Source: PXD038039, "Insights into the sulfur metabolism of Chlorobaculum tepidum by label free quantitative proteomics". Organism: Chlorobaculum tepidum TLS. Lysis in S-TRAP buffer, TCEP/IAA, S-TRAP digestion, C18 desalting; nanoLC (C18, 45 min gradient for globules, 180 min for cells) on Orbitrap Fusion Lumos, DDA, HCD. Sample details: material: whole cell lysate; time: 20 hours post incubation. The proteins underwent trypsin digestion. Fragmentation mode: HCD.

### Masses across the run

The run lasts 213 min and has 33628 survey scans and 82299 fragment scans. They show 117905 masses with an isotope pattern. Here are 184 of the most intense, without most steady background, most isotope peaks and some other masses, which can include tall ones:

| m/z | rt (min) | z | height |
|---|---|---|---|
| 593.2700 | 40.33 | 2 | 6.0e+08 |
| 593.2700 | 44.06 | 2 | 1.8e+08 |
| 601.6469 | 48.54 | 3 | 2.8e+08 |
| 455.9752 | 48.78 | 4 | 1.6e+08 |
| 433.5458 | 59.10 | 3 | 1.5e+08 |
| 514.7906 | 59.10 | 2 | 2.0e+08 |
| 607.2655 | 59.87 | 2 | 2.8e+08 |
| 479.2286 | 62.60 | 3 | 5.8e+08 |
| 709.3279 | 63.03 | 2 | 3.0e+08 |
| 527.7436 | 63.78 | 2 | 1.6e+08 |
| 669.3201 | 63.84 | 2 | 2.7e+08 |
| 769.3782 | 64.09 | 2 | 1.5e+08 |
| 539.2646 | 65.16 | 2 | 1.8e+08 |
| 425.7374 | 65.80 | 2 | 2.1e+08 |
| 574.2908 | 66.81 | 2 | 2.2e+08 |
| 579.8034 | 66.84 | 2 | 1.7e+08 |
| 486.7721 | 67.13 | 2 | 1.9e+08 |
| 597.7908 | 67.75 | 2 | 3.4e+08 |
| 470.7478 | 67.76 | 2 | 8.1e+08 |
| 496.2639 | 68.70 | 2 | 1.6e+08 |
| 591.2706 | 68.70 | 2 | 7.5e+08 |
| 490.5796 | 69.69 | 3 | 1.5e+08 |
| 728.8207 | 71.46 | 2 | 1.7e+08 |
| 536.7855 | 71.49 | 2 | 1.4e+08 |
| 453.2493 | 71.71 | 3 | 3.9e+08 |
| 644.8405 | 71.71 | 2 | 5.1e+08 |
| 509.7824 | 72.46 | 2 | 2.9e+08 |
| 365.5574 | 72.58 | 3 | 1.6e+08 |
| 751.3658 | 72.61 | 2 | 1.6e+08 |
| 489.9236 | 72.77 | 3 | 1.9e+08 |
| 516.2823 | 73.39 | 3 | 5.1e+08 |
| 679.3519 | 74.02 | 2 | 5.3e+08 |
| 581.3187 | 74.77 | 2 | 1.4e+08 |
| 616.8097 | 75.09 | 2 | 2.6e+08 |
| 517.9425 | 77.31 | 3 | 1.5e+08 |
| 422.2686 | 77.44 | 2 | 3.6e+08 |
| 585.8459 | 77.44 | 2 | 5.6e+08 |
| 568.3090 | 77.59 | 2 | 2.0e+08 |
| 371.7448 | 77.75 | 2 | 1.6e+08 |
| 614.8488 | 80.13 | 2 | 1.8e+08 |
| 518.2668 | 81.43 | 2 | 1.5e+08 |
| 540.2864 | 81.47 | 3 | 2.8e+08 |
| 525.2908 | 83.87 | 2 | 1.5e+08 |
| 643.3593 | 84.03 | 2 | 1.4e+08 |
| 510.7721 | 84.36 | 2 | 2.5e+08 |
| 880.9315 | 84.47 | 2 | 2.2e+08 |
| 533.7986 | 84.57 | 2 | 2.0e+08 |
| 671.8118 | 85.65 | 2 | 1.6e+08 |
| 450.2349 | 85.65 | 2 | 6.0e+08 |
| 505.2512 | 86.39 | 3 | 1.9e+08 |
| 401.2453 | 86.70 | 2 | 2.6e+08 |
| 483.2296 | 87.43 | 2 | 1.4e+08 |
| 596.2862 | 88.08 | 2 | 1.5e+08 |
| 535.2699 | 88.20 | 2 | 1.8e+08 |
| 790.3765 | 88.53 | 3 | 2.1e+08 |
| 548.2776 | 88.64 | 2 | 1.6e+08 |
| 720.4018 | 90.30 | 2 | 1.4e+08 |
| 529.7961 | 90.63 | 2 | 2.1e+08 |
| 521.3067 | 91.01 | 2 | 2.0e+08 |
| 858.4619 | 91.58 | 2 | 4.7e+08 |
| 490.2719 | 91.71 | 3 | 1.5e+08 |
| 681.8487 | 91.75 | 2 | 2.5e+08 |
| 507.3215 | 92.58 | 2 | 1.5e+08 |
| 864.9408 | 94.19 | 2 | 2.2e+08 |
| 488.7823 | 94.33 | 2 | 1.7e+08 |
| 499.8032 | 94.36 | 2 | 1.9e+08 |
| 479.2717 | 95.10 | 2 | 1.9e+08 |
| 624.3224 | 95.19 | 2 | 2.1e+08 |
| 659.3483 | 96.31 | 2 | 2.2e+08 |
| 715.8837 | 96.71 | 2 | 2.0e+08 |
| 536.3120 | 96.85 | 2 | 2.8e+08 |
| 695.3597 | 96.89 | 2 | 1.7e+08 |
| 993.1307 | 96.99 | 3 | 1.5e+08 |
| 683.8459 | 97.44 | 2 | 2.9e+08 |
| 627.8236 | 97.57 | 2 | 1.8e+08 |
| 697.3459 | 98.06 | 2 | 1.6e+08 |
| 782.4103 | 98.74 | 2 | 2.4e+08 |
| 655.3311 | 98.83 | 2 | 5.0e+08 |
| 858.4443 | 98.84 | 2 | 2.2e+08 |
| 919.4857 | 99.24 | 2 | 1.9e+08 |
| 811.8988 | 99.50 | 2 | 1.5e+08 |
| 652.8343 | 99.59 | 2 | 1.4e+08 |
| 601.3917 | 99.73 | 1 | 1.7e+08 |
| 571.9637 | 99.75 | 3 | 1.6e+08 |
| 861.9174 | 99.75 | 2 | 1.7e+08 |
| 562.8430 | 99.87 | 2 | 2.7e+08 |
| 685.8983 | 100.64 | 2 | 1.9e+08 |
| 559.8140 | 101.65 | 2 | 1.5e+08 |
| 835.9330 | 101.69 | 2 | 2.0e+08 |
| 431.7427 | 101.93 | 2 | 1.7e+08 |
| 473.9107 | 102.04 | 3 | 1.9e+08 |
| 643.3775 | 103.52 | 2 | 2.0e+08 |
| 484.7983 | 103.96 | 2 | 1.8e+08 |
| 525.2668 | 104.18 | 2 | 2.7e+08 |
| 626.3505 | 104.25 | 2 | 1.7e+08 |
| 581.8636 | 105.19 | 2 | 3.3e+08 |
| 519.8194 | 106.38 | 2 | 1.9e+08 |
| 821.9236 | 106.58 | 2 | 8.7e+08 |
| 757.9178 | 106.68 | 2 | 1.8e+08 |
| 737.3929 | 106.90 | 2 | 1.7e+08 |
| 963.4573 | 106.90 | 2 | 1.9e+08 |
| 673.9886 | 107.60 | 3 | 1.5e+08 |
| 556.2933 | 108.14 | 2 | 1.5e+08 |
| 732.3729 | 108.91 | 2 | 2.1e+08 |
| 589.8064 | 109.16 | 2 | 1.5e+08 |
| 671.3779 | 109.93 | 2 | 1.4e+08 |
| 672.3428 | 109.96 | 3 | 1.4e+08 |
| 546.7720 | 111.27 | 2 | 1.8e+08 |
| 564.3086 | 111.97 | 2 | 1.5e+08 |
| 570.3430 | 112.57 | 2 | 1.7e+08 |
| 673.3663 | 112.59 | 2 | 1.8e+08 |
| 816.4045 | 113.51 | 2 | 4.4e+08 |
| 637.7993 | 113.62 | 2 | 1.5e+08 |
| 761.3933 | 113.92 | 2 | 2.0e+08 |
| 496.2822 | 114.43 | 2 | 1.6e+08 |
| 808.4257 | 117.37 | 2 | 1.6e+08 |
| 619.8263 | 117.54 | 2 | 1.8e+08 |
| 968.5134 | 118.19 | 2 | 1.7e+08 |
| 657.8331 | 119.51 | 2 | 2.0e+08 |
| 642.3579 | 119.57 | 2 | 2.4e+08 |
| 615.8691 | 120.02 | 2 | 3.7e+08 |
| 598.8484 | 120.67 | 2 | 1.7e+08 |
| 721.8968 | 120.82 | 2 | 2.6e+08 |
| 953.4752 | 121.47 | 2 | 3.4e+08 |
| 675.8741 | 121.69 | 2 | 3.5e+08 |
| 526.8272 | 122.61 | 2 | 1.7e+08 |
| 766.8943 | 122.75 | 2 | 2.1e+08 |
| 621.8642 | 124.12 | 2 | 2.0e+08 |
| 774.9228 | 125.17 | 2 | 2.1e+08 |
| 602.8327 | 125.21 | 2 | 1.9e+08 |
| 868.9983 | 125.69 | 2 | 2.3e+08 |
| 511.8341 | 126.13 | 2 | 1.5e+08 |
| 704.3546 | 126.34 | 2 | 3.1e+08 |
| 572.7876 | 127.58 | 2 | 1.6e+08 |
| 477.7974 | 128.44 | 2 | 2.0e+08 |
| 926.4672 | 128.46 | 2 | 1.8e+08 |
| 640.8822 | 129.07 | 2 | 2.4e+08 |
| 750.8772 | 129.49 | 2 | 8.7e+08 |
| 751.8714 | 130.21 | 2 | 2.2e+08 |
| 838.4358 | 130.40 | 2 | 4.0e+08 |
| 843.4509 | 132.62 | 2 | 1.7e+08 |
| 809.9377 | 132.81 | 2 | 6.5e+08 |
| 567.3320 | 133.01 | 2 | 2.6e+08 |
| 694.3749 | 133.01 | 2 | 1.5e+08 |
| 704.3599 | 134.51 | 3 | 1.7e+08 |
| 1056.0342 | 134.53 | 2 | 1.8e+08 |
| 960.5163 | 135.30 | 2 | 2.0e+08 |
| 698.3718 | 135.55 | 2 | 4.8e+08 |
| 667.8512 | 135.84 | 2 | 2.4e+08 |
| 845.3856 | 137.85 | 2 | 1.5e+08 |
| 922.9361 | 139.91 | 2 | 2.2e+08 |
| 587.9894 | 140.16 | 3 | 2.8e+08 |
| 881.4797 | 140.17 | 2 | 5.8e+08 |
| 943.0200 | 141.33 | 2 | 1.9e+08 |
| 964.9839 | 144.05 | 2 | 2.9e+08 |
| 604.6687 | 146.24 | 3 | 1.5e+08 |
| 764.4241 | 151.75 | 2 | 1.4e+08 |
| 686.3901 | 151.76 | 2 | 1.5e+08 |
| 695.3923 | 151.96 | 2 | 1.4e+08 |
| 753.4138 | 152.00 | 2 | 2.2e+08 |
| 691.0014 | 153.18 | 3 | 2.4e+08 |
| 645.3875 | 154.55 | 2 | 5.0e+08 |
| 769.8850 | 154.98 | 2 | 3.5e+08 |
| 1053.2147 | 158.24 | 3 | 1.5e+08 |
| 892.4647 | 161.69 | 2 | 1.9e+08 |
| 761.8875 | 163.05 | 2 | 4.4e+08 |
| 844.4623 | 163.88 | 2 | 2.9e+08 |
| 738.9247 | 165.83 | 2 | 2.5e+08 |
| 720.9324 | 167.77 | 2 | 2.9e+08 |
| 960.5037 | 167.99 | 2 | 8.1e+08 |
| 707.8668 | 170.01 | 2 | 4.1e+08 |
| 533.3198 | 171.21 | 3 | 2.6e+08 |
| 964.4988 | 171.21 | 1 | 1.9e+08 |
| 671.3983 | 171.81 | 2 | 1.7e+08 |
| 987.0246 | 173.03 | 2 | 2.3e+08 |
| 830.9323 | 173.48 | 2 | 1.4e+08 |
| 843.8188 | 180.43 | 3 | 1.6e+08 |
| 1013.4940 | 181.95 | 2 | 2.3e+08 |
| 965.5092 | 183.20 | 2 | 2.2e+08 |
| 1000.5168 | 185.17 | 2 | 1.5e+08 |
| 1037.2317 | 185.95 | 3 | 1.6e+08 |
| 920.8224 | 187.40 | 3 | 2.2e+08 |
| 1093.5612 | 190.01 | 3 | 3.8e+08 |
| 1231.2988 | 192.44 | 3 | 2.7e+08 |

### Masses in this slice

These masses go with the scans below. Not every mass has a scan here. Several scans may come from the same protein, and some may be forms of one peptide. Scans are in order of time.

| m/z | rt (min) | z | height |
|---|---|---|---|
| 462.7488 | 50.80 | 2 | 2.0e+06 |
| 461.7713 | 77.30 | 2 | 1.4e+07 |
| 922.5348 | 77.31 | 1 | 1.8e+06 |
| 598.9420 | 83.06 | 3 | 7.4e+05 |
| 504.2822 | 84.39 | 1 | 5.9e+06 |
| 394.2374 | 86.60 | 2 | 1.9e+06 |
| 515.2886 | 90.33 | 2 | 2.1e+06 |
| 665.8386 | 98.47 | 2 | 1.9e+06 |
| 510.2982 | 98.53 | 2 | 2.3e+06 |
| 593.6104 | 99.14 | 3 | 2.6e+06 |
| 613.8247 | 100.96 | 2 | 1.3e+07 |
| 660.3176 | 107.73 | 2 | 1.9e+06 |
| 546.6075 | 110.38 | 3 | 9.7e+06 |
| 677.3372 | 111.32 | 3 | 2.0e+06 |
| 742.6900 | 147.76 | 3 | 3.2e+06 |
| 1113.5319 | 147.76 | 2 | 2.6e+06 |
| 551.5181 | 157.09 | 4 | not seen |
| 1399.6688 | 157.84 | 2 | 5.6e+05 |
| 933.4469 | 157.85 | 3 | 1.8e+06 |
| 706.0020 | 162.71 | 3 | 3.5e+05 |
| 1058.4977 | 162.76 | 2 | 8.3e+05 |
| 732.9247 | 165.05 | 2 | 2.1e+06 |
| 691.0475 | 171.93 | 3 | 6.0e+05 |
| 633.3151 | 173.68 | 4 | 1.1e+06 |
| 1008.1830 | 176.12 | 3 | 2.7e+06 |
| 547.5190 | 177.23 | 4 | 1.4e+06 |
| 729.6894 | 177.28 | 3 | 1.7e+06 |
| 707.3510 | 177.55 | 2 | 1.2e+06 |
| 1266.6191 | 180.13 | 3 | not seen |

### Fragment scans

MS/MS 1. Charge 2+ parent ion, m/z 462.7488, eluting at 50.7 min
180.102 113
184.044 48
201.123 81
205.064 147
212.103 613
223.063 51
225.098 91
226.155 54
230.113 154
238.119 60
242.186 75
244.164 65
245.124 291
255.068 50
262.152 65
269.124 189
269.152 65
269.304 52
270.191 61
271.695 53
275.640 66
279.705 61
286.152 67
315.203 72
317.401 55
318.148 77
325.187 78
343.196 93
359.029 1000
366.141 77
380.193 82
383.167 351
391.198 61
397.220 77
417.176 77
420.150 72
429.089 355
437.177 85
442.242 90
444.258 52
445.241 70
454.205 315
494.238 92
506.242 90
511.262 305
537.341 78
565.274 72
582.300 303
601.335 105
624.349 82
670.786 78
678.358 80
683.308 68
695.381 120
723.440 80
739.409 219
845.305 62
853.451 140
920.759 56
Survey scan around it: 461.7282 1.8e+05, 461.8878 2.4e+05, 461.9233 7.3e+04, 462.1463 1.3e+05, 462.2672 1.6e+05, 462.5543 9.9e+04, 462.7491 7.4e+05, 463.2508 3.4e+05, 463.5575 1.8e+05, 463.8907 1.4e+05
Fragment assignments:
ion	m/z
b2	225.098
y2-H2O	226.155
y2	244.164
y3	391.198
y5-CH4SO	537.341
y5	601.335
y7-CH4SO	723.440
Putative peptide: HSVPLM[Oxidation]PK, probability 0.35; alternatively something else, probability 0.65
Source protein: Hydrolase, haloacid dehalogenase-like family (CT1696, Q8KBT6), if the peptide is right

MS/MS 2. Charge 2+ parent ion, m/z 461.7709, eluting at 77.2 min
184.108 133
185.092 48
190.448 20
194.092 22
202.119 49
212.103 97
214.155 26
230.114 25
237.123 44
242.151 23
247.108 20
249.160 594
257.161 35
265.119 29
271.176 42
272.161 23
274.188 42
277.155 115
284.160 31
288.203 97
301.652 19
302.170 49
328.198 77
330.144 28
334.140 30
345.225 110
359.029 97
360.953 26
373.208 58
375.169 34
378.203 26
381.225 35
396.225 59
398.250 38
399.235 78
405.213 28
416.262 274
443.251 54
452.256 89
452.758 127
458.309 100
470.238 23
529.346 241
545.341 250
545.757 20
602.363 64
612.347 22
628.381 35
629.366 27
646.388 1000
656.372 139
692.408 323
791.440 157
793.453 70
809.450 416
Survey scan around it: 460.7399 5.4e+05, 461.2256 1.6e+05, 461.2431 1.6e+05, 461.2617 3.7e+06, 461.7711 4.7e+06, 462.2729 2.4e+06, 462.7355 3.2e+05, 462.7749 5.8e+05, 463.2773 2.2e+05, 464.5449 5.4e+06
Fragment assignments:
ion	m/z
internal-YT-CO	237.123
internal-YT-H2O	247.108
a2	249.160
y2-NH3	257.161
internal-YT	265.119
internal-SIA	272.161
y2	274.188
b2	277.155
internal-TSI-H2O	284.160
internal-TSI	302.170
y3-NH3	328.198
y3	345.225
internal-TSIA	373.208
b3	378.203
y7-H2O 2+	396.225
y4	458.309
y5	545.341
y6-H2O	628.381
y6-NH3	629.366
y6	646.388
y7-H2O	791.440
y7	809.450
Putative peptide: IYTSIAVR, probability 0.99
Source protein: Peptidase, M16 family (CT1548, Q8KC77)
Probably co-isolated: QTYIQLR (2+, m/z 461.26): b2 230.114, y2 288.203, y3 416.262, y4 529.346, y5 692.408, y6 793.453

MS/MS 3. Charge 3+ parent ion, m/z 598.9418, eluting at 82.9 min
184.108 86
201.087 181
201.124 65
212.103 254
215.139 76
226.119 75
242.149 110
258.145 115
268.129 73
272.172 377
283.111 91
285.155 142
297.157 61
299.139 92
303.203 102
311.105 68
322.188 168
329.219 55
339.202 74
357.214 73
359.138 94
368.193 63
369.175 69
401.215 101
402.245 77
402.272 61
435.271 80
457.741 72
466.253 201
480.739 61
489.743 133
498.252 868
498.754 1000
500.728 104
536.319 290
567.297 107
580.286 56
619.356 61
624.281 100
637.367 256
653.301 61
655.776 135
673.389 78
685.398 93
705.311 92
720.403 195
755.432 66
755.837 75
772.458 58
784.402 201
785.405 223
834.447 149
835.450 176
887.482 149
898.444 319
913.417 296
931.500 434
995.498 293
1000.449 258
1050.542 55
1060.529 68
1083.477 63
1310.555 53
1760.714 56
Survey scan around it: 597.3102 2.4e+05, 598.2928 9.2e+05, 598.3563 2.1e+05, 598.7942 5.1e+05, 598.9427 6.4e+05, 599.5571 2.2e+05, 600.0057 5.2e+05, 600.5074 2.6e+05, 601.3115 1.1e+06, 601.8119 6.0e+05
Fragment assignments:
ion	m/z
b3-NH3	268.129
y2	272.172
b3	285.155
b4-H2O	368.193
b4-NH3	369.175
y3	401.215
y8 2+	500.728
y5	653.301
y10 2+	655.776
y11 2+	705.311
y12 2+	755.837
y7	913.417
y8	1000.449
y10	1310.555
Putative peptide: NGLTVYM[Oxidation]SPYHDEPR, probability 0.99
Source protein: Peptidase, M16 family (CT1548, Q8KC77)
Probably co-isolated: AEPNM[Oxidation]TTIFR (2+, m/z 598.29): b2 201.087, y2 322.188, y3 435.271, y4 536.319, y5 637.367, y6 784.402, y7 898.444, y8 995.498

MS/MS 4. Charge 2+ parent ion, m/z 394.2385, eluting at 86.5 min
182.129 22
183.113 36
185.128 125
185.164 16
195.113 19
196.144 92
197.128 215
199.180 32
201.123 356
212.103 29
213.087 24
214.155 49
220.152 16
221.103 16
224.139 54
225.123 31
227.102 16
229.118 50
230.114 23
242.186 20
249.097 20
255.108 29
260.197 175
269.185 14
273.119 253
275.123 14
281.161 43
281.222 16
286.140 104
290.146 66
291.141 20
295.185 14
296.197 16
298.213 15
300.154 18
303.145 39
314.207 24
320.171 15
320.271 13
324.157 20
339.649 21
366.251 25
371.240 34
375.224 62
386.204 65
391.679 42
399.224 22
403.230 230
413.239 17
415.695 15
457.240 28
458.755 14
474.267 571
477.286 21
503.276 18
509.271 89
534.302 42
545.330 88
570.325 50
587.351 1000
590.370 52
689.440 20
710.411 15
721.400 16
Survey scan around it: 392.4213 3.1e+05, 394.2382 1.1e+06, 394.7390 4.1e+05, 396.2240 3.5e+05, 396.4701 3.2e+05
Fragment assignments:
ion	m/z
b2-H2O	183.113
internal-LA	185.128
b2	201.123
internal-ID	229.118
y2-NH3	273.119
y2	290.146
b3-H2O	296.197
internal-ILA	298.213
internal-AID	300.154
b3	314.207
y3-NH3	386.204
y3	403.230
internal-LAID	413.239
y4-NH3	457.240
y4	474.267
y5-NH3	570.325
y5	587.351
Putative peptide: SILAIDR, probability 0.95
Source protein: Lycopene cyclase (CT0456, Q8KF75)

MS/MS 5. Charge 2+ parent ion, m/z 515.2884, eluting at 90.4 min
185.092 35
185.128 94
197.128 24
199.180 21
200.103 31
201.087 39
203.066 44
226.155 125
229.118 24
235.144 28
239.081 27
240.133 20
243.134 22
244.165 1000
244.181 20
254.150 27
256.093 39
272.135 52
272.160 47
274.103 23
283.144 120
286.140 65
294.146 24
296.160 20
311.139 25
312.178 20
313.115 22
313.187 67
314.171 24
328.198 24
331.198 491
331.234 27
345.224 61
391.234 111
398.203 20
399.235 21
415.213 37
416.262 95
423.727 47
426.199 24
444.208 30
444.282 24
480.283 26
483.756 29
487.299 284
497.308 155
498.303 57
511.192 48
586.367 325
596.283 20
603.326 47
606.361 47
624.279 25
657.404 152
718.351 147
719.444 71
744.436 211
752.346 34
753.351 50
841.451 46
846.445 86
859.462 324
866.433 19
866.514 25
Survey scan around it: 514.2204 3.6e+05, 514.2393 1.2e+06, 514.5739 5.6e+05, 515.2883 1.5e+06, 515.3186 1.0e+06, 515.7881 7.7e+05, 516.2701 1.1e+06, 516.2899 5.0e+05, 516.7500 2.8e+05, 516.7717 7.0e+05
Fragment assignments:
ion	m/z
internal-AAG	200.103
internal-DSA-H2O	256.093
internal-DSA	274.103
b3	286.140
internal-AVAA	313.187
y3-NH3	328.198
y3	345.224
y4-NH3	399.235
y4	416.262
b5-H2O	426.199
b5	444.208
y5	487.299
y6	586.367
y7	657.404
y8	744.436
y9-H2O	841.451
y9	859.462
Putative peptide: GLDSAVAAGLR, probability 0.99
Source protein: Hydrolase, haloacid dehalogenase-like family (CT1696, Q8KBT6)

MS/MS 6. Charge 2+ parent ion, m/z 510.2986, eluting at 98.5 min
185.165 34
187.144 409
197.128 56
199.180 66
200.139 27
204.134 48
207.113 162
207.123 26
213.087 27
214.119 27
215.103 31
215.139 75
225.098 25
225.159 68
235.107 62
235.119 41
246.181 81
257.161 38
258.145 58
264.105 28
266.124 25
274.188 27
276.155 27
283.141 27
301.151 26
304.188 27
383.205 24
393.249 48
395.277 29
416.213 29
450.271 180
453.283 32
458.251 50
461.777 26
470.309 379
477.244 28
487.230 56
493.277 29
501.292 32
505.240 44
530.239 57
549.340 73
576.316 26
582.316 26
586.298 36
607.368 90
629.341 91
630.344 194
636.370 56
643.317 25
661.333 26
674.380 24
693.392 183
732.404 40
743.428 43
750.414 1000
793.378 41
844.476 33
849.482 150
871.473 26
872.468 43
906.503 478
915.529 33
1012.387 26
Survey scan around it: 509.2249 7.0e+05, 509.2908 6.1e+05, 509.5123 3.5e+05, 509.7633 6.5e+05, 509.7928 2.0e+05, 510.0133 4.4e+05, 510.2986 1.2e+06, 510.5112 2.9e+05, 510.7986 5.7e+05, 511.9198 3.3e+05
Fragment assignments:
ion	m/z
internal-GVG	214.119
y2	246.181
internal-VGGS	301.151
y3	393.249
y4	450.271
p-H2O 2+	501.292
y5	549.340
y6	636.370
y7	693.392
y8-H2O	732.404
y8	750.414
y9	849.482
y10	906.503
Putative peptide: LGVGGSVGFVK, probability 0.99
Source protein: Lycopene cyclase (CT0456, Q8KF75)

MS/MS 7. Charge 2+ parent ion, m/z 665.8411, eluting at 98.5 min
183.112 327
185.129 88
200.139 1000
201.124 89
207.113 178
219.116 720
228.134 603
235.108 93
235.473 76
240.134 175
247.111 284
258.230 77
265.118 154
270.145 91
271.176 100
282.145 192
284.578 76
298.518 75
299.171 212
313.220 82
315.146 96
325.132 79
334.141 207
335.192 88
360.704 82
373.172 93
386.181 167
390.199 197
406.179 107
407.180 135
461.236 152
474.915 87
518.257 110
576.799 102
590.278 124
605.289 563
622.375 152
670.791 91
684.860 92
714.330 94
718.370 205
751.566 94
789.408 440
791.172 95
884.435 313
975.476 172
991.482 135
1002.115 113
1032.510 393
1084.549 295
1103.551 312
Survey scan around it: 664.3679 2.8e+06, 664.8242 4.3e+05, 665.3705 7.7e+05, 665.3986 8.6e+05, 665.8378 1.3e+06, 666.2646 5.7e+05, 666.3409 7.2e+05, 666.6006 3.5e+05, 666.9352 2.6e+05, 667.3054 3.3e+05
Fragment assignments:
ion	m/z
internal-IS-H2O	183.112
internal-LA	185.129
a2	200.139
internal-IS	201.124
b2	228.134
a3	271.176
b3-NH3	282.145
b3	299.171
internal-AGW	315.146
y3-NH3	373.172
internal-AGWA	386.181
y3	390.199
y4	518.257
y5	605.289
y6	718.370
y7	789.408
y9	1032.510
y10	1103.551
Putative peptide: NLAGWAISQNEK, probability 0.99
Source protein: Lycopene cyclase (CT0456, Q8KF75)
Probably co-isolated: M[Oxidation]VSLGIDTYSTK (2+, m/z 665.83): b2 247.111, b3 334.141, y3 335.192, y6 714.330, y8 884.435, y10 1084.549

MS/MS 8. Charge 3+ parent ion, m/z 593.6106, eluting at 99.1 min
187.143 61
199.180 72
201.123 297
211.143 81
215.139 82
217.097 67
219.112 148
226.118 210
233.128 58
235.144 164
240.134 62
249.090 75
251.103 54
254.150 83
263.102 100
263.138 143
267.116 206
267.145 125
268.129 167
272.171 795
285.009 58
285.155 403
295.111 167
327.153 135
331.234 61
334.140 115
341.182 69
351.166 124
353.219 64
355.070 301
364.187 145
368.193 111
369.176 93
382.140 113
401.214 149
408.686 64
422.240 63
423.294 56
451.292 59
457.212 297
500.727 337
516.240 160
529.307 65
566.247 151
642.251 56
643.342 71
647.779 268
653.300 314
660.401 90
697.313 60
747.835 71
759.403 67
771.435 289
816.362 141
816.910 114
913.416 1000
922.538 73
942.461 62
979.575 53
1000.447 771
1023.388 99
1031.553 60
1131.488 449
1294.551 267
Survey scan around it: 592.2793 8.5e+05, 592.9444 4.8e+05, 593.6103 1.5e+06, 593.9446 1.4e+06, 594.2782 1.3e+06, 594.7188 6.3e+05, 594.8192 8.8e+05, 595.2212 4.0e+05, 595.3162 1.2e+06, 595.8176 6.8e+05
Relative to scan 3, the neutral mass is about 15.99 Da lighter. Recurring here: that scan's b3, y2, y3, y5, y7, y8 and y8 2+. Shifted by that mass, divided by the ion's charge: scan 3's y10 to 1294.551, y10 2+ to 647.779, y11 2+ to 697.313, y12 2+ to 747.835.
Fragment assignments:
ion	m/z
internal-LT-CO	187.143
internal-TV	201.123
internal-LT	215.139
internal-VY-CO	235.144
internal-VY	263.138
internal-YM-CO	267.116
b3-H2O	267.145
b3-NH3	268.129
y2	272.171
b3	285.155
internal-YM	295.111
y5 2+	327.153
internal-TVY	364.187
b4-H2O	368.193
b4-NH3	369.176
internal-YMS	382.140
y3	401.214
y6 2+	408.686
y7 2+	457.212
y8 2+	500.727
y4	516.240
y9 2+	566.247
internal-PYHDE	642.251
y10 2+	647.779
y5	653.300
y11 2+	697.313
y12 2+	747.835
y6	816.362
y7	913.416
y8	1000.447
y9	1131.488
y10	1294.551
Putative peptide: NGLTVYMSPYHDEPR, probability 0.99
Source protein: Peptidase, M16 family (CT1548, Q8KC77)

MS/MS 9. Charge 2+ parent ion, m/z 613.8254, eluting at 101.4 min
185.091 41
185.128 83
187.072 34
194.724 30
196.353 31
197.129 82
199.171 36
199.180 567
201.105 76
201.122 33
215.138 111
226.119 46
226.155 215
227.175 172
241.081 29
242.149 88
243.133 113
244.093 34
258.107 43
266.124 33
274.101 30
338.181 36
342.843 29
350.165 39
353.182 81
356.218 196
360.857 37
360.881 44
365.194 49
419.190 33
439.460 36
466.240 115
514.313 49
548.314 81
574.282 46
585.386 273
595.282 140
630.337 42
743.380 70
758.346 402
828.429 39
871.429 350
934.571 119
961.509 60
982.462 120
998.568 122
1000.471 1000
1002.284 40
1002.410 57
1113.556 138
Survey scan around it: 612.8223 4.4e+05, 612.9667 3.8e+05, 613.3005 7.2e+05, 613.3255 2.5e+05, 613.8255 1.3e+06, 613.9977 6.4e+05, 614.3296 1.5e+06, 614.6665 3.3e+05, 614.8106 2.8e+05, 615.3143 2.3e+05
Fragment assignments:
ion	m/z
a2	199.180
internal-IE-CO	215.138
b2	227.175
internal-IE	243.133
internal-EQ	258.107
y2	338.181
b3	356.218
y3	466.240
y4	595.282
y5	758.346
y6	871.429
y7-H2O	982.462
y7	1000.471
y8	1113.556
Putative peptide: IIELYEQYR, probability 0.99
Source protein: Peptidase, M16 family (CT1548, Q8KC77)

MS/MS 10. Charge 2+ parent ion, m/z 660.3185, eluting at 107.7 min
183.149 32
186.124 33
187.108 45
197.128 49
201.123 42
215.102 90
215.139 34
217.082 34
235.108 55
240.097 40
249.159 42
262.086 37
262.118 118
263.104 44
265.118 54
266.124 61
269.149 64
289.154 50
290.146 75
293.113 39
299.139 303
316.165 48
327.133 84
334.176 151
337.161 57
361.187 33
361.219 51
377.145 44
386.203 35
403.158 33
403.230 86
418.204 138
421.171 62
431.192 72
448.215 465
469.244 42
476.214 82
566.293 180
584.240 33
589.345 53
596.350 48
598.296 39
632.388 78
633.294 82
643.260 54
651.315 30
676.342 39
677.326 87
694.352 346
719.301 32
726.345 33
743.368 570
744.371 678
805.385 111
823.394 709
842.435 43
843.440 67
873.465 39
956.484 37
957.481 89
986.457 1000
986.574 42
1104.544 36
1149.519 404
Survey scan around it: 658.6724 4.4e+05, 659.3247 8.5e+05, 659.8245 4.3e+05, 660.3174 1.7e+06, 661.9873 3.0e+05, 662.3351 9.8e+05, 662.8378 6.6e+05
Fragment assignments:
ion	m/z
internal-YE-CO	265.118
y2	290.146
internal-YE	293.113
internal-YY-CO	299.139
b3-H2O	316.165
internal-YY	327.133
b3	334.176
y3-NH3	386.203
y3	403.230
internal-YEQ	421.171
y4	566.293
p-H2O 2+	651.315
y5-H2O	676.342
y5-NH3	677.326
y5	694.352
y6-H2O	805.385
y6	823.394
y7	986.457
y8	1149.519
Putative peptide: GLYYEQYLDR, probability 0.99
Source protein: Uncharacterized protein (CT0575, Q8KEV7)
Probably co-isolated: VDFNVPLDQDR (2+, m/z 659.33): b2 215.102, y3 418.204, b4 476.214, y6 743.368, y7 842.435, y8 956.484

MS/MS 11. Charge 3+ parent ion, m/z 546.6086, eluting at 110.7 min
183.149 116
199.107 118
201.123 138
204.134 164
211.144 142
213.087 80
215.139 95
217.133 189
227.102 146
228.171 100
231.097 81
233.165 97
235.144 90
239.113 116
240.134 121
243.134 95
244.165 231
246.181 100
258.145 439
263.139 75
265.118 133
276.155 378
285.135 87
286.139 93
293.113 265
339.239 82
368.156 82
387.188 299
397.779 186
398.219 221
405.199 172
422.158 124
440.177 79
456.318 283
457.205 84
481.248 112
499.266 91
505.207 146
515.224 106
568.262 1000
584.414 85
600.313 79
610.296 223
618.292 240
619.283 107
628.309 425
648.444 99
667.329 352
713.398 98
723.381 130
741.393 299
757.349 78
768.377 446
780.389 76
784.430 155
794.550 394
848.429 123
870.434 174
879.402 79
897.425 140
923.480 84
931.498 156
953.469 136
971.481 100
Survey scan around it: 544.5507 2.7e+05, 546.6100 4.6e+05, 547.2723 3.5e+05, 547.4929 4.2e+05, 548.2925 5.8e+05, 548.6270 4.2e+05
Fragment assignments:
ion	m/z
internal-TV	201.123
internal-TE-H2O	213.087
internal-EL-CO	215.139
internal-TE	231.097
a2	233.165
internal-VY-CO	235.144
internal-HT	239.113
internal-EL	243.134
y2-H2O	258.145
internal-VY	263.139
internal-YE-CO	265.118
y2	276.155
internal-FH	285.135
internal-YE	293.113
internal-HTE	368.156
y3-H2O	387.188
b3	398.219
y3	405.199
internal-YEE	422.158
b4	499.266
internal-FHTE	515.224
y4	568.262
a5	600.313
b5-H2O	610.296
b5	628.309
y5	667.329
a6	713.398
b6-H2O	723.381
b6	741.393
y6	768.377
b7	870.434
y7-H2O	879.402
y7	897.425
b8-H2O	953.469
b8	971.481
Putative peptide: LFHTELETVYEEK, probability 0.99
Source protein: Peptidase, M16 family (CT1548, Q8KC77)

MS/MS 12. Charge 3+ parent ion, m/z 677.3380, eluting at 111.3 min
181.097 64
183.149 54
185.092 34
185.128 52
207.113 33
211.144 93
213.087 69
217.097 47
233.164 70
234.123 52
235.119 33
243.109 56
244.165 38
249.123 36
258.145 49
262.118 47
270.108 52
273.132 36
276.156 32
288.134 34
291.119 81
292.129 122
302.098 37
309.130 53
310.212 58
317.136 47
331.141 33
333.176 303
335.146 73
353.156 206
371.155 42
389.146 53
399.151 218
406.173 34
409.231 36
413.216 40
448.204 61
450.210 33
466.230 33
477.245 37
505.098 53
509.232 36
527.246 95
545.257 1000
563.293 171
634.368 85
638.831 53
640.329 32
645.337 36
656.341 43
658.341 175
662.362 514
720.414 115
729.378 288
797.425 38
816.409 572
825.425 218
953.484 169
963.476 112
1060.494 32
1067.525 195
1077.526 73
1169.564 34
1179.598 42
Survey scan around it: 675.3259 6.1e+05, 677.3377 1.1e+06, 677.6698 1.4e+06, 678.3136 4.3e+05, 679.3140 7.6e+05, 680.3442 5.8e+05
Fragment assignments:
ion	m/z
internal-PL-CO	183.149
internal-PD-CO	185.092
internal-AL	185.128
internal-PL	211.144
internal-PD	213.087
b4-NH3 2+	217.097
internal-NF-CO	234.123
internal-HP	235.119
internal-QN	243.109
y2-H2O	258.145
internal-NF	262.118
internal-PDG	270.108
y5 2+	273.132
y2	276.156
internal-YQ	292.129
internal-DGE	302.098
internal-PLV	310.212
y3	333.176
b3-H2O	335.146
b3	353.156
internal-PDGE	399.151
internal-YQN	406.173
b7 2+	413.216
y4	448.204
b4	450.210
b8 2+	477.245
y5-H2O	527.246
y5	545.257
b5	563.293
a6	634.368
y6-H2O	640.329
b6-NH3	645.337
y6	658.341
b6	662.362
y7	729.378
a7	797.425
y8	816.409
b7	825.425
b8	953.484
y9	963.476
y10-NH3	1060.494
b9	1067.525
y10	1077.526
Putative peptide: NTHPLVYQNFSALPDGEK, probability 0.99
Source protein: Lycopene cyclase (CT0456, Q8KF75)

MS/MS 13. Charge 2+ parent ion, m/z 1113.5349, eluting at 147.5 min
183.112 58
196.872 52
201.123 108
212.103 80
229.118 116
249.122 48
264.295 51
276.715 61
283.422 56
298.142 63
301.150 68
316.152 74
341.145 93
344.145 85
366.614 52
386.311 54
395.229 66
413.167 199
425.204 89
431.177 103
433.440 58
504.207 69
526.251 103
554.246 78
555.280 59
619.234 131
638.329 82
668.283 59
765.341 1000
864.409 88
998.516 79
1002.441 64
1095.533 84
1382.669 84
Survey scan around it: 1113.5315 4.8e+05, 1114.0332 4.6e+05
Fragment assignments:
ion	m/z
a2	201.123
internal-PN	212.103
b2	229.118
internal-FT	249.122
internal-SNV	301.150
a3	316.152
internal-PNE	341.145
b3	344.145
b4-H2O	413.167
y3	425.204
b4	431.177
internal-PNEY	504.207
b5-H2O	526.251
y4	554.246
internal-PNEYD	619.234
y5	668.283
y6	765.341
y7	864.409
y12	1382.669
Putative peptide: DIDSISNVAAQFTVPNEYDK, probability 0.90
Source protein: Peptidase, M16 family (CT1548, Q8KC77)

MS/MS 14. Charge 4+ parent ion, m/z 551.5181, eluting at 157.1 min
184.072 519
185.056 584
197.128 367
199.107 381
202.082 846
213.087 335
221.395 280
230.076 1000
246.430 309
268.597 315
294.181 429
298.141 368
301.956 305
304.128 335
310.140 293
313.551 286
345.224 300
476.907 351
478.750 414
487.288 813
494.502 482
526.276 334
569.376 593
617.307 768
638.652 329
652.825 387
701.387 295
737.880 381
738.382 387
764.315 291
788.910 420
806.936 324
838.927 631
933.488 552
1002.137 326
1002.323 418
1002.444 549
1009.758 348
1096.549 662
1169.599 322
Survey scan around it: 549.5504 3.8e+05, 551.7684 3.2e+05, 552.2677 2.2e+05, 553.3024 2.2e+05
Fragment assignments:
ion	m/z
a2	202.082
b2	230.076
y2	294.181
internal-PAE	298.141
y9 2+	617.307
y10 2+	652.825
y12 2+	737.880
y12 2+ isotope	738.382
y14 2+	838.927
y7	933.488
y8	1096.549
Putative peptide: NDPAETTGLAHYLEHM[Oxidation]LFK, probability 0.90
Source protein: Peptidase, M16 family (CT1548, Q8KC77)

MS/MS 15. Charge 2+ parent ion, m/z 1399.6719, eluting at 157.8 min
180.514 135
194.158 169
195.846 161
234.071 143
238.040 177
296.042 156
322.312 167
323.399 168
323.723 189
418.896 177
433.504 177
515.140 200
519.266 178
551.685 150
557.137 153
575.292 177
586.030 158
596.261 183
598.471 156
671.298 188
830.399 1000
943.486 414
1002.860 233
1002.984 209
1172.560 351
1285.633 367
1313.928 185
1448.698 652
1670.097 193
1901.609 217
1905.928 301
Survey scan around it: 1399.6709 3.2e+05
Fragment assignments:
ion	m/z
y7	830.399
y8	943.486
y17 2+	1002.984
y10	1172.560
y11	1285.633
y12	1448.698
y16	1905.928
Putative peptide: GTNAYTWVEQTVYINDIPSNELDR, probability 0.90
Source protein: Peptidase, M16 family (CT1548, Q8KC77)

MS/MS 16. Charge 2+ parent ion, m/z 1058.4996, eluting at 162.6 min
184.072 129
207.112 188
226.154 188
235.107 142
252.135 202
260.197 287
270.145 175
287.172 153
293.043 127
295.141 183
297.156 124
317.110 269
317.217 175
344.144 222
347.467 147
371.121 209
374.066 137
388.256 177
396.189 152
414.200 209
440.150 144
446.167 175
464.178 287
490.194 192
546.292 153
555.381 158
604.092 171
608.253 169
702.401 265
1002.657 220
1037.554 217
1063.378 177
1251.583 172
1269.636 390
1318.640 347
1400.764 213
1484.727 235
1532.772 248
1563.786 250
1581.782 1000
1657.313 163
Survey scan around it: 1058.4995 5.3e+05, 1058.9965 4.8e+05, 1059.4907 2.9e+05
Fragment assignments:
ion	m/z
a2	207.112
b2	235.107
y2	260.197
internal-SND	317.110
internal-VED	344.144
internal-PSQT	414.200
b4-H2O	446.167
b4	464.178
y6	702.401
y9	1037.554
y11	1269.636
y13	1484.727
y14	1581.782
Putative peptide: FSNDAPSQTMATYVEDVLK, probability 0.90
Source protein: Uncharacterized protein (CT0575, Q8KEV7)

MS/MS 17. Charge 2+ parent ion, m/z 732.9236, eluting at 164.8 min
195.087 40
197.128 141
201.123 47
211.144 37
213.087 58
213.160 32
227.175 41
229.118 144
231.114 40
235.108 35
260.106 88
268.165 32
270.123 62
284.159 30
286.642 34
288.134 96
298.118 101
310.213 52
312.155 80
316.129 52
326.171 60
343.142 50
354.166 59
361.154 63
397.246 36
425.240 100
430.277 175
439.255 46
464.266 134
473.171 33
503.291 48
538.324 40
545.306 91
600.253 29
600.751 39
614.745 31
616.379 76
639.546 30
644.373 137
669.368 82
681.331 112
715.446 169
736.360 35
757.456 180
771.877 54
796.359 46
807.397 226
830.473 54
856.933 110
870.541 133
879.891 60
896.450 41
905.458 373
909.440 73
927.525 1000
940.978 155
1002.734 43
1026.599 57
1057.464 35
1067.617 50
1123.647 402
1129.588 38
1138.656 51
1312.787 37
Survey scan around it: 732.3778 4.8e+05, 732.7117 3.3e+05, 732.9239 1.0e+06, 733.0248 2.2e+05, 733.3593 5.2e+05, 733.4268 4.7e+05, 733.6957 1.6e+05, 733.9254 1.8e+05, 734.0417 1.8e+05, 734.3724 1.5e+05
Fragment assignments:
ion	m/z
a2	201.123
b2	229.118
internal-LPV	310.213
internal-VPD	312.155
internal-DLP	326.171
internal-DLPV	425.240
b4	439.255
y9 2+	464.266
y5	503.291
b5	538.324
y6	616.379
y7	715.446
y8	830.473
y9	927.525
y10	1026.599
y11	1123.647
Putative peptide: LDLPVPDVILAGSR, probability 0.99
Source protein: Lycopene cyclase (CT0456, Q8KF75)

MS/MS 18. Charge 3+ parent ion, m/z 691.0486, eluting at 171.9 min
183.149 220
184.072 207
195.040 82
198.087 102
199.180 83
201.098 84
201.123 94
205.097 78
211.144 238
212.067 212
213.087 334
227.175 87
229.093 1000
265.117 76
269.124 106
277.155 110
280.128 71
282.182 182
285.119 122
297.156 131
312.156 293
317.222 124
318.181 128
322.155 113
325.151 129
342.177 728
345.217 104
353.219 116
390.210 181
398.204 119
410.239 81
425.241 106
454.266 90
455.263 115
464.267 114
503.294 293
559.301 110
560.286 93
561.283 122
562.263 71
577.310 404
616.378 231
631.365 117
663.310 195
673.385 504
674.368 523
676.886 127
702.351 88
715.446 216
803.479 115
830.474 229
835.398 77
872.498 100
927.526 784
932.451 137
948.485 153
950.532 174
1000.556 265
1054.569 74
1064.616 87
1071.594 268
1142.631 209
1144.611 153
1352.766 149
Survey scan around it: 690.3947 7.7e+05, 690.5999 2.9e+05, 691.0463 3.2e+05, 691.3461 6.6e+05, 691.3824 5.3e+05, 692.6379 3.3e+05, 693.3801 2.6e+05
Relative to scan 17, the neutral mass is about 606.29 Da heavier. Recurring here: that scan's y5, y6, y7, y8, y9 and y9 2+. Shifted by that mass: that scan's b2 to 835.398 (b6 here), b5 to 1144.611 (b9 here).
Fragment assignments:
ion	m/z
internal-VPD	312.156
a2	322.155
y4	390.210
internal-DLPV	425.241
y9-H2O 2+	455.263
y9 2+	464.267
y5	503.294
y6	616.378
y7	715.446
y8	830.474
b6	835.398
y9	927.526
b7	948.485
b9	1144.611
Putative peptide: YWEKLDLPVPDVILAGSR, probability 0.90
Source protein: Lycopene cyclase (CT0456, Q8KF75)

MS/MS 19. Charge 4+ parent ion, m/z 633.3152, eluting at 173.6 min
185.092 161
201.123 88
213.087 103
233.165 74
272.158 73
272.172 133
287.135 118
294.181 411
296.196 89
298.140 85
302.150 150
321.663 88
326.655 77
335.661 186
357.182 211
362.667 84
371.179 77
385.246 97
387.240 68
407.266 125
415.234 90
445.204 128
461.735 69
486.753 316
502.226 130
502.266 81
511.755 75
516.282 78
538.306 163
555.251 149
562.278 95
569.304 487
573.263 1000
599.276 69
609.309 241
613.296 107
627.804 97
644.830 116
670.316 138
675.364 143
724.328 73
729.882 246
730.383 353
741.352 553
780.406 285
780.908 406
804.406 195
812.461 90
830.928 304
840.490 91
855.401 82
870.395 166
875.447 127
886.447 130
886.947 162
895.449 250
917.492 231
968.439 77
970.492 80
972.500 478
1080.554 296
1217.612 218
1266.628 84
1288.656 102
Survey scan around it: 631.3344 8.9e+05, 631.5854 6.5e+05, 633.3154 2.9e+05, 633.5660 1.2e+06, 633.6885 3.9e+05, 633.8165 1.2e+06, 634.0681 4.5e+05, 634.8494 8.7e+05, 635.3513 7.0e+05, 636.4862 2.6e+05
Fragment assignments:
ion	m/z
internal-DP-CO	185.092
internal-DP	213.087
internal-TGL	272.158
b6 2+	287.135
y2	294.181
internal-PAE	298.140
b7-H2O 2+	326.655
b7 2+	335.661
b8-NH3 2+	362.667
b8 2+	371.179
y3	407.266
internal-SKND	445.204
y4	538.306
b6-H2O	555.251
b6	573.263
y9 2+	609.309
y10 2+	644.830
b7	670.316
y5	675.364
b8-NH3	724.328
y12 2+	729.882
y12 2+ isotope	730.383
b8	741.352
y13 2+	780.406
y13 2+ isotope	780.908
y6	804.406
y14 2+	830.928
b9	870.395
y15-H2O 2+	886.447
y15-H2O 2+ isotope	886.947
y15 2+	895.449
y7	917.492
y17-H2O 2+	970.492
y8	1080.554
y9	1217.612
y10	1288.656
Putative peptide: AGSKNDPAETTGLAHYLEHMLFK, probability 0.99
Source protein: Peptidase, M16 family (CT1548, Q8KC77)

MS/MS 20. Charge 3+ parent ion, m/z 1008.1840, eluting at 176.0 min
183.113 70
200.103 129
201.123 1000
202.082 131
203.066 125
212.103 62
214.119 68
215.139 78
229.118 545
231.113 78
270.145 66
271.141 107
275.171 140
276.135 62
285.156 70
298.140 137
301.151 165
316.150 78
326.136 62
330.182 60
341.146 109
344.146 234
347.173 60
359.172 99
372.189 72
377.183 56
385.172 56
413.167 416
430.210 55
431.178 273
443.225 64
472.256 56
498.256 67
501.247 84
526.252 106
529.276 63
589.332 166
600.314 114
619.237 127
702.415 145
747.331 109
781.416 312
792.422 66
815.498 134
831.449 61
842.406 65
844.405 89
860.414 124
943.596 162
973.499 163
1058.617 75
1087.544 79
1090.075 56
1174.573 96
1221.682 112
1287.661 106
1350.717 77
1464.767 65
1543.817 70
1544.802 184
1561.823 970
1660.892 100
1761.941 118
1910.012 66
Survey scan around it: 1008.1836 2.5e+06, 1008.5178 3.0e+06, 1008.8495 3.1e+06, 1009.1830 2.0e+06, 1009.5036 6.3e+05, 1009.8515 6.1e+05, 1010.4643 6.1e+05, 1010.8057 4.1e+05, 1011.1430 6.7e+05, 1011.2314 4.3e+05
Compared with scan 13, this peptide measures about 796.47 Da heavier. Recurring here: that scan's b2, b3 and b4. Moved by the same mass: scan 13's y3 to 1221.682 (y11 here), y4 to 1350.717 (y12 here), y5 to 1464.767 (y13 here), y6 to 1561.823 (y14 here), y7 to 1660.892 (y15 here).
Fragment assignments:
ion	m/z
internal-AQ	200.103
a2	201.123
internal-SN	202.082
internal-DS	203.066
internal-PN	212.103
internal-NV	214.119
b2	229.118
internal-AAQ	271.141
y3	275.171
internal-QF	276.135
internal-NVA	285.156
internal-SNV	301.151
a3	316.150
b3-H2O	326.136
internal-PNE	341.146
b3	344.146
internal-AQF	347.173
internal-QFT-H2O	359.172
internal-SNVA	372.189
internal-QFT	377.183
b4-H2O	413.167
b4	431.178
b5-H2O	526.252
y6	589.332
internal-PNEYD	619.237
y7	702.415
internal-PNEYDK	747.331
y14 2+	781.416
y8	815.498
b8	844.405
y9	943.596
y10	1058.617
y20 2+	1090.075
y11	1221.682
y12	1350.717
y13	1464.767
y14-H2O	1543.817
y14-NH3	1544.802
y14	1561.823
y15	1660.892
y16	1761.941
Putative peptide: DIDSISNVAAQFTVPNEYDKLLNSIGAK, probability 0.99
Source protein: Peptidase, M16 family (CT1548, Q8KC77)

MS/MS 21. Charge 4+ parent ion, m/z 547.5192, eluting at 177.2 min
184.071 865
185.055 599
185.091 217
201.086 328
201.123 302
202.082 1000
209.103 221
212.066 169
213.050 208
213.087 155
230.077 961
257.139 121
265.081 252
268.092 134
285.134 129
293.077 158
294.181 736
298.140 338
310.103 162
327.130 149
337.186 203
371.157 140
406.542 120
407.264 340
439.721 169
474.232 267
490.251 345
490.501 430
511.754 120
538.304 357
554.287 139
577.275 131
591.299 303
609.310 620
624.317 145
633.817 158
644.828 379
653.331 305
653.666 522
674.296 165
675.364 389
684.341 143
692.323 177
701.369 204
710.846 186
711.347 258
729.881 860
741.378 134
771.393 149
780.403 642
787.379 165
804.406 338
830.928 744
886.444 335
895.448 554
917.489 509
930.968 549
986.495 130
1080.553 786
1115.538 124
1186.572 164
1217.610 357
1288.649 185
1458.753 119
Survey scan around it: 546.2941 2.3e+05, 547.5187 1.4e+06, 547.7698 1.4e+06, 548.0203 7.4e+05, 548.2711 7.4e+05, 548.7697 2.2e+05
Compared with scan 14, the neutral mass is about 16.00 Da lighter. The peaks in common include that scan's b2 and y2. Moved by the same mass, divided by the ion's charge: that scan's y7 to 917.489, y8 to 1080.553, y9 2+ to 609.310, y10 2+ to 644.828, y12 2+ to 729.881.
Fragment assignments:
ion	m/z
internal-DP-CO	185.091
internal-AE	201.086
a2	202.082
internal-AH	209.103
b2-H2O	212.066
b2-NH3	213.050
internal-DP	213.087
b2	230.077
y2	294.181
internal-PAE	298.140
b3-NH3	310.103
b3	327.130
y9 3+	406.542
y3	407.264
y17 4+	490.251
y17 4+ isotope	490.501
y4	538.304
y14 3+	554.287
y9 2+	609.310
y10 2+	644.828
y17 3+	653.331
y17 3+ isotope	653.666
y5	675.364
b13 2+	692.323
y11 2+	701.369
y12 2+	729.881
y13-H2O 2+	771.393
y13 2+	780.403
y6-NH3	787.379
y6	804.406
y14 2+	830.928
y15-H2O 2+	886.444
y15 2+	895.448
y7	917.489
y16 2+	930.968
y8	1080.553
y9	1217.610
y10	1288.649
y12	1458.753
Putative peptide: NDPAETTGLAHYLEHMLFK, probability 0.99
Source protein: Peptidase, M16 family (CT1548, Q8KC77)

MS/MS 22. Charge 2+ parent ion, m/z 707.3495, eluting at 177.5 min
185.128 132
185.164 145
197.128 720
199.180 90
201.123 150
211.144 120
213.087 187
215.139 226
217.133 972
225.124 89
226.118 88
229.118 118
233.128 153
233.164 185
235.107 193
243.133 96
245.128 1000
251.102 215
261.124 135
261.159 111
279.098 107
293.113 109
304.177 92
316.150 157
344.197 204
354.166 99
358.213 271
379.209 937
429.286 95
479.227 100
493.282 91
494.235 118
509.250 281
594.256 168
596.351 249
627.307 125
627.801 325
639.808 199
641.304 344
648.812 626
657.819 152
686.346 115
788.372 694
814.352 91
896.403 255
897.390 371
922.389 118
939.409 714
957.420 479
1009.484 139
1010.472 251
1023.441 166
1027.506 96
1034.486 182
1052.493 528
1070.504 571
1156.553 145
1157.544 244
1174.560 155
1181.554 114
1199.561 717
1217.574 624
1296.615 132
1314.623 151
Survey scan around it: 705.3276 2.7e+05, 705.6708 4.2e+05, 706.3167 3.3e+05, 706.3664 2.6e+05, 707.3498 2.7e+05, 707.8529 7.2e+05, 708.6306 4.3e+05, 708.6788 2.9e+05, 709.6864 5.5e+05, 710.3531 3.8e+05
Fragment assignments: no ion series assigned
Putative peptide: unassigned

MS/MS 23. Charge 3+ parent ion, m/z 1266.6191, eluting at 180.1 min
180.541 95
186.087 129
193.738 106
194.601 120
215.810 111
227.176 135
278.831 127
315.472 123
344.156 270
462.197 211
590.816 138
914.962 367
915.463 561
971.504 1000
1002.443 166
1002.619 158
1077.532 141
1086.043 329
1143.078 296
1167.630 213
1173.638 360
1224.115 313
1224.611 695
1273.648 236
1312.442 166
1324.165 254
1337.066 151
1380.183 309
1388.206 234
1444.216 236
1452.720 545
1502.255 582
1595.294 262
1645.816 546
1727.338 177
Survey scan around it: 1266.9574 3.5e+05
Fragment assignments:
ion	m/z
internal-NA	186.087
b4	344.156
y15 2+	914.962
y15 2+ isotope	915.463
y16 2+	971.504
y18-NH3 2+	1077.532
y18 2+	1086.043
y9	1173.638
y20 2+	1224.115
y20 2+ isotope	1224.611
y21 2+	1273.648
y22 2+	1324.165
y23 2+	1388.206
y24-NH3 2+	1444.216
y24 2+	1452.720
y25 2+	1502.255
y26 2+	1595.294
y27 2+	1645.816
y28 2+	1727.338
Putative peptide: GTNAYTWVEQTVYINDIPSNELDRWLTIEAER with an M+1 precursor, probability 0.90
Source protein: Peptidase, M16 family (CT1548, Q8KC77)

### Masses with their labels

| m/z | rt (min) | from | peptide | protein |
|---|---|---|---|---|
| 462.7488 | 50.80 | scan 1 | HSVPLM[Oxidation]PK (only a guess) | Hydrolase, haloacid dehalogenase-like family (Q8KBT6), if the peptide is right |
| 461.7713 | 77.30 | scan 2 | IYTSIAVR | Peptidase, M16 family (Q8KC77) |
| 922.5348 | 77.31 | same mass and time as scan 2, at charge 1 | IYTSIAVR | Peptidase, M16 family (Q8KC77) |
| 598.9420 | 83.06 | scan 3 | NGLTVYM[Oxidation]SPYHDEPR | Peptidase, M16 family (Q8KC77) |
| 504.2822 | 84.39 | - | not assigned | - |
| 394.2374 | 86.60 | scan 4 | SILAIDR | Lycopene cyclase (Q8KF75) |
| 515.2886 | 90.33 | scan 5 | GLDSAVAAGLR | Hydrolase, haloacid dehalogenase-like family (Q8KBT6) |
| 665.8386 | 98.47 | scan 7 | NLAGWAISQNEK | Lycopene cyclase (Q8KF75) |
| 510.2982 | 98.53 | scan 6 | LGVGGSVGFVK | Lycopene cyclase (Q8KF75) |
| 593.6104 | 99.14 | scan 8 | NGLTVYMSPYHDEPR | Peptidase, M16 family (Q8KC77) |
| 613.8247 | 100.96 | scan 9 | IIELYEQYR | Peptidase, M16 family (Q8KC77) |
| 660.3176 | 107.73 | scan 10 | GLYYEQYLDR | Uncharacterized protein (Q8KEV7) |
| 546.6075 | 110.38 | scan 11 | LFHTELETVYEEK | Peptidase, M16 family (Q8KC77) |
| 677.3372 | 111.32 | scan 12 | NTHPLVYQNFSALPDGEK | Lycopene cyclase (Q8KF75) |
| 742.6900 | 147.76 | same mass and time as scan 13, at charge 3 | DIDSISNVAAQFTVPNEYDK | Peptidase, M16 family (Q8KC77) |
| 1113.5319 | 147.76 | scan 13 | DIDSISNVAAQFTVPNEYDK | Peptidase, M16 family (Q8KC77) |
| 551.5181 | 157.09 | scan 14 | NDPAETTGLAHYLEHM[Oxidation]LFK | Peptidase, M16 family (Q8KC77) |
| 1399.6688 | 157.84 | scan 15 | GTNAYTWVEQTVYINDIPSNELDR | Peptidase, M16 family (Q8KC77) |
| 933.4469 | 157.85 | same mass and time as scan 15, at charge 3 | GTNAYTWVEQTVYINDIPSNELDR | Peptidase, M16 family (Q8KC77) |
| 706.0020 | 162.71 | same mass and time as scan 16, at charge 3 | FSNDAPSQTMATYVEDVLK | Uncharacterized protein (Q8KEV7) |
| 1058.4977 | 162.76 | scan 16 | FSNDAPSQTMATYVEDVLK | Uncharacterized protein (Q8KEV7) |
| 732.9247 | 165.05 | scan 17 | LDLPVPDVILAGSR | Lycopene cyclase (Q8KF75) |
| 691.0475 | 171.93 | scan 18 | YWEKLDLPVPDVILAGSR | Lycopene cyclase (Q8KF75) |
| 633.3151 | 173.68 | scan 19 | AGSKNDPAETTGLAHYLEHMLFK | Peptidase, M16 family (Q8KC77) |
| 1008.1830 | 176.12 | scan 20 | DIDSISNVAAQFTVPNEYDKLLNSIGAK | Peptidase, M16 family (Q8KC77) |
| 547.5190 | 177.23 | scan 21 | NDPAETTGLAHYLEHMLFK | Peptidase, M16 family (Q8KC77) |
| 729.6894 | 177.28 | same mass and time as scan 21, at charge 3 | NDPAETTGLAHYLEHMLFK | Peptidase, M16 family (Q8KC77) |
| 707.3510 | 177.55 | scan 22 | not assigned | - |
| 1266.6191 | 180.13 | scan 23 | GTNAYTWVEQTVYINDIPSNELDRWLTIEAER with an M+1 precursor | Peptidase, M16 family (Q8KC77) |

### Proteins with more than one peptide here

- Scans 2, 3, 8, 9, 11, 13, 14, 15, 19, 20, 21 and 23: 10 peptides of Peptidase, M16 family (CT1548, Q8KC77). These scans cover residues 31-76, 96-104, 118-177 and 185-197 of its 955 residues.
- Scans 4, 6, 7, 12, 17 and 18: 6 peptides of Lycopene cyclase (CT0456, Q8KF75). These scans cover residues 7-24, 28-52 and 488-510 of its 512 residues.
- Scans 10 and 16: 2 peptides of Uncharacterized protein (CT0575, Q8KEV7). These scans cover residues 23-41 and 177-186 of its 282 residues.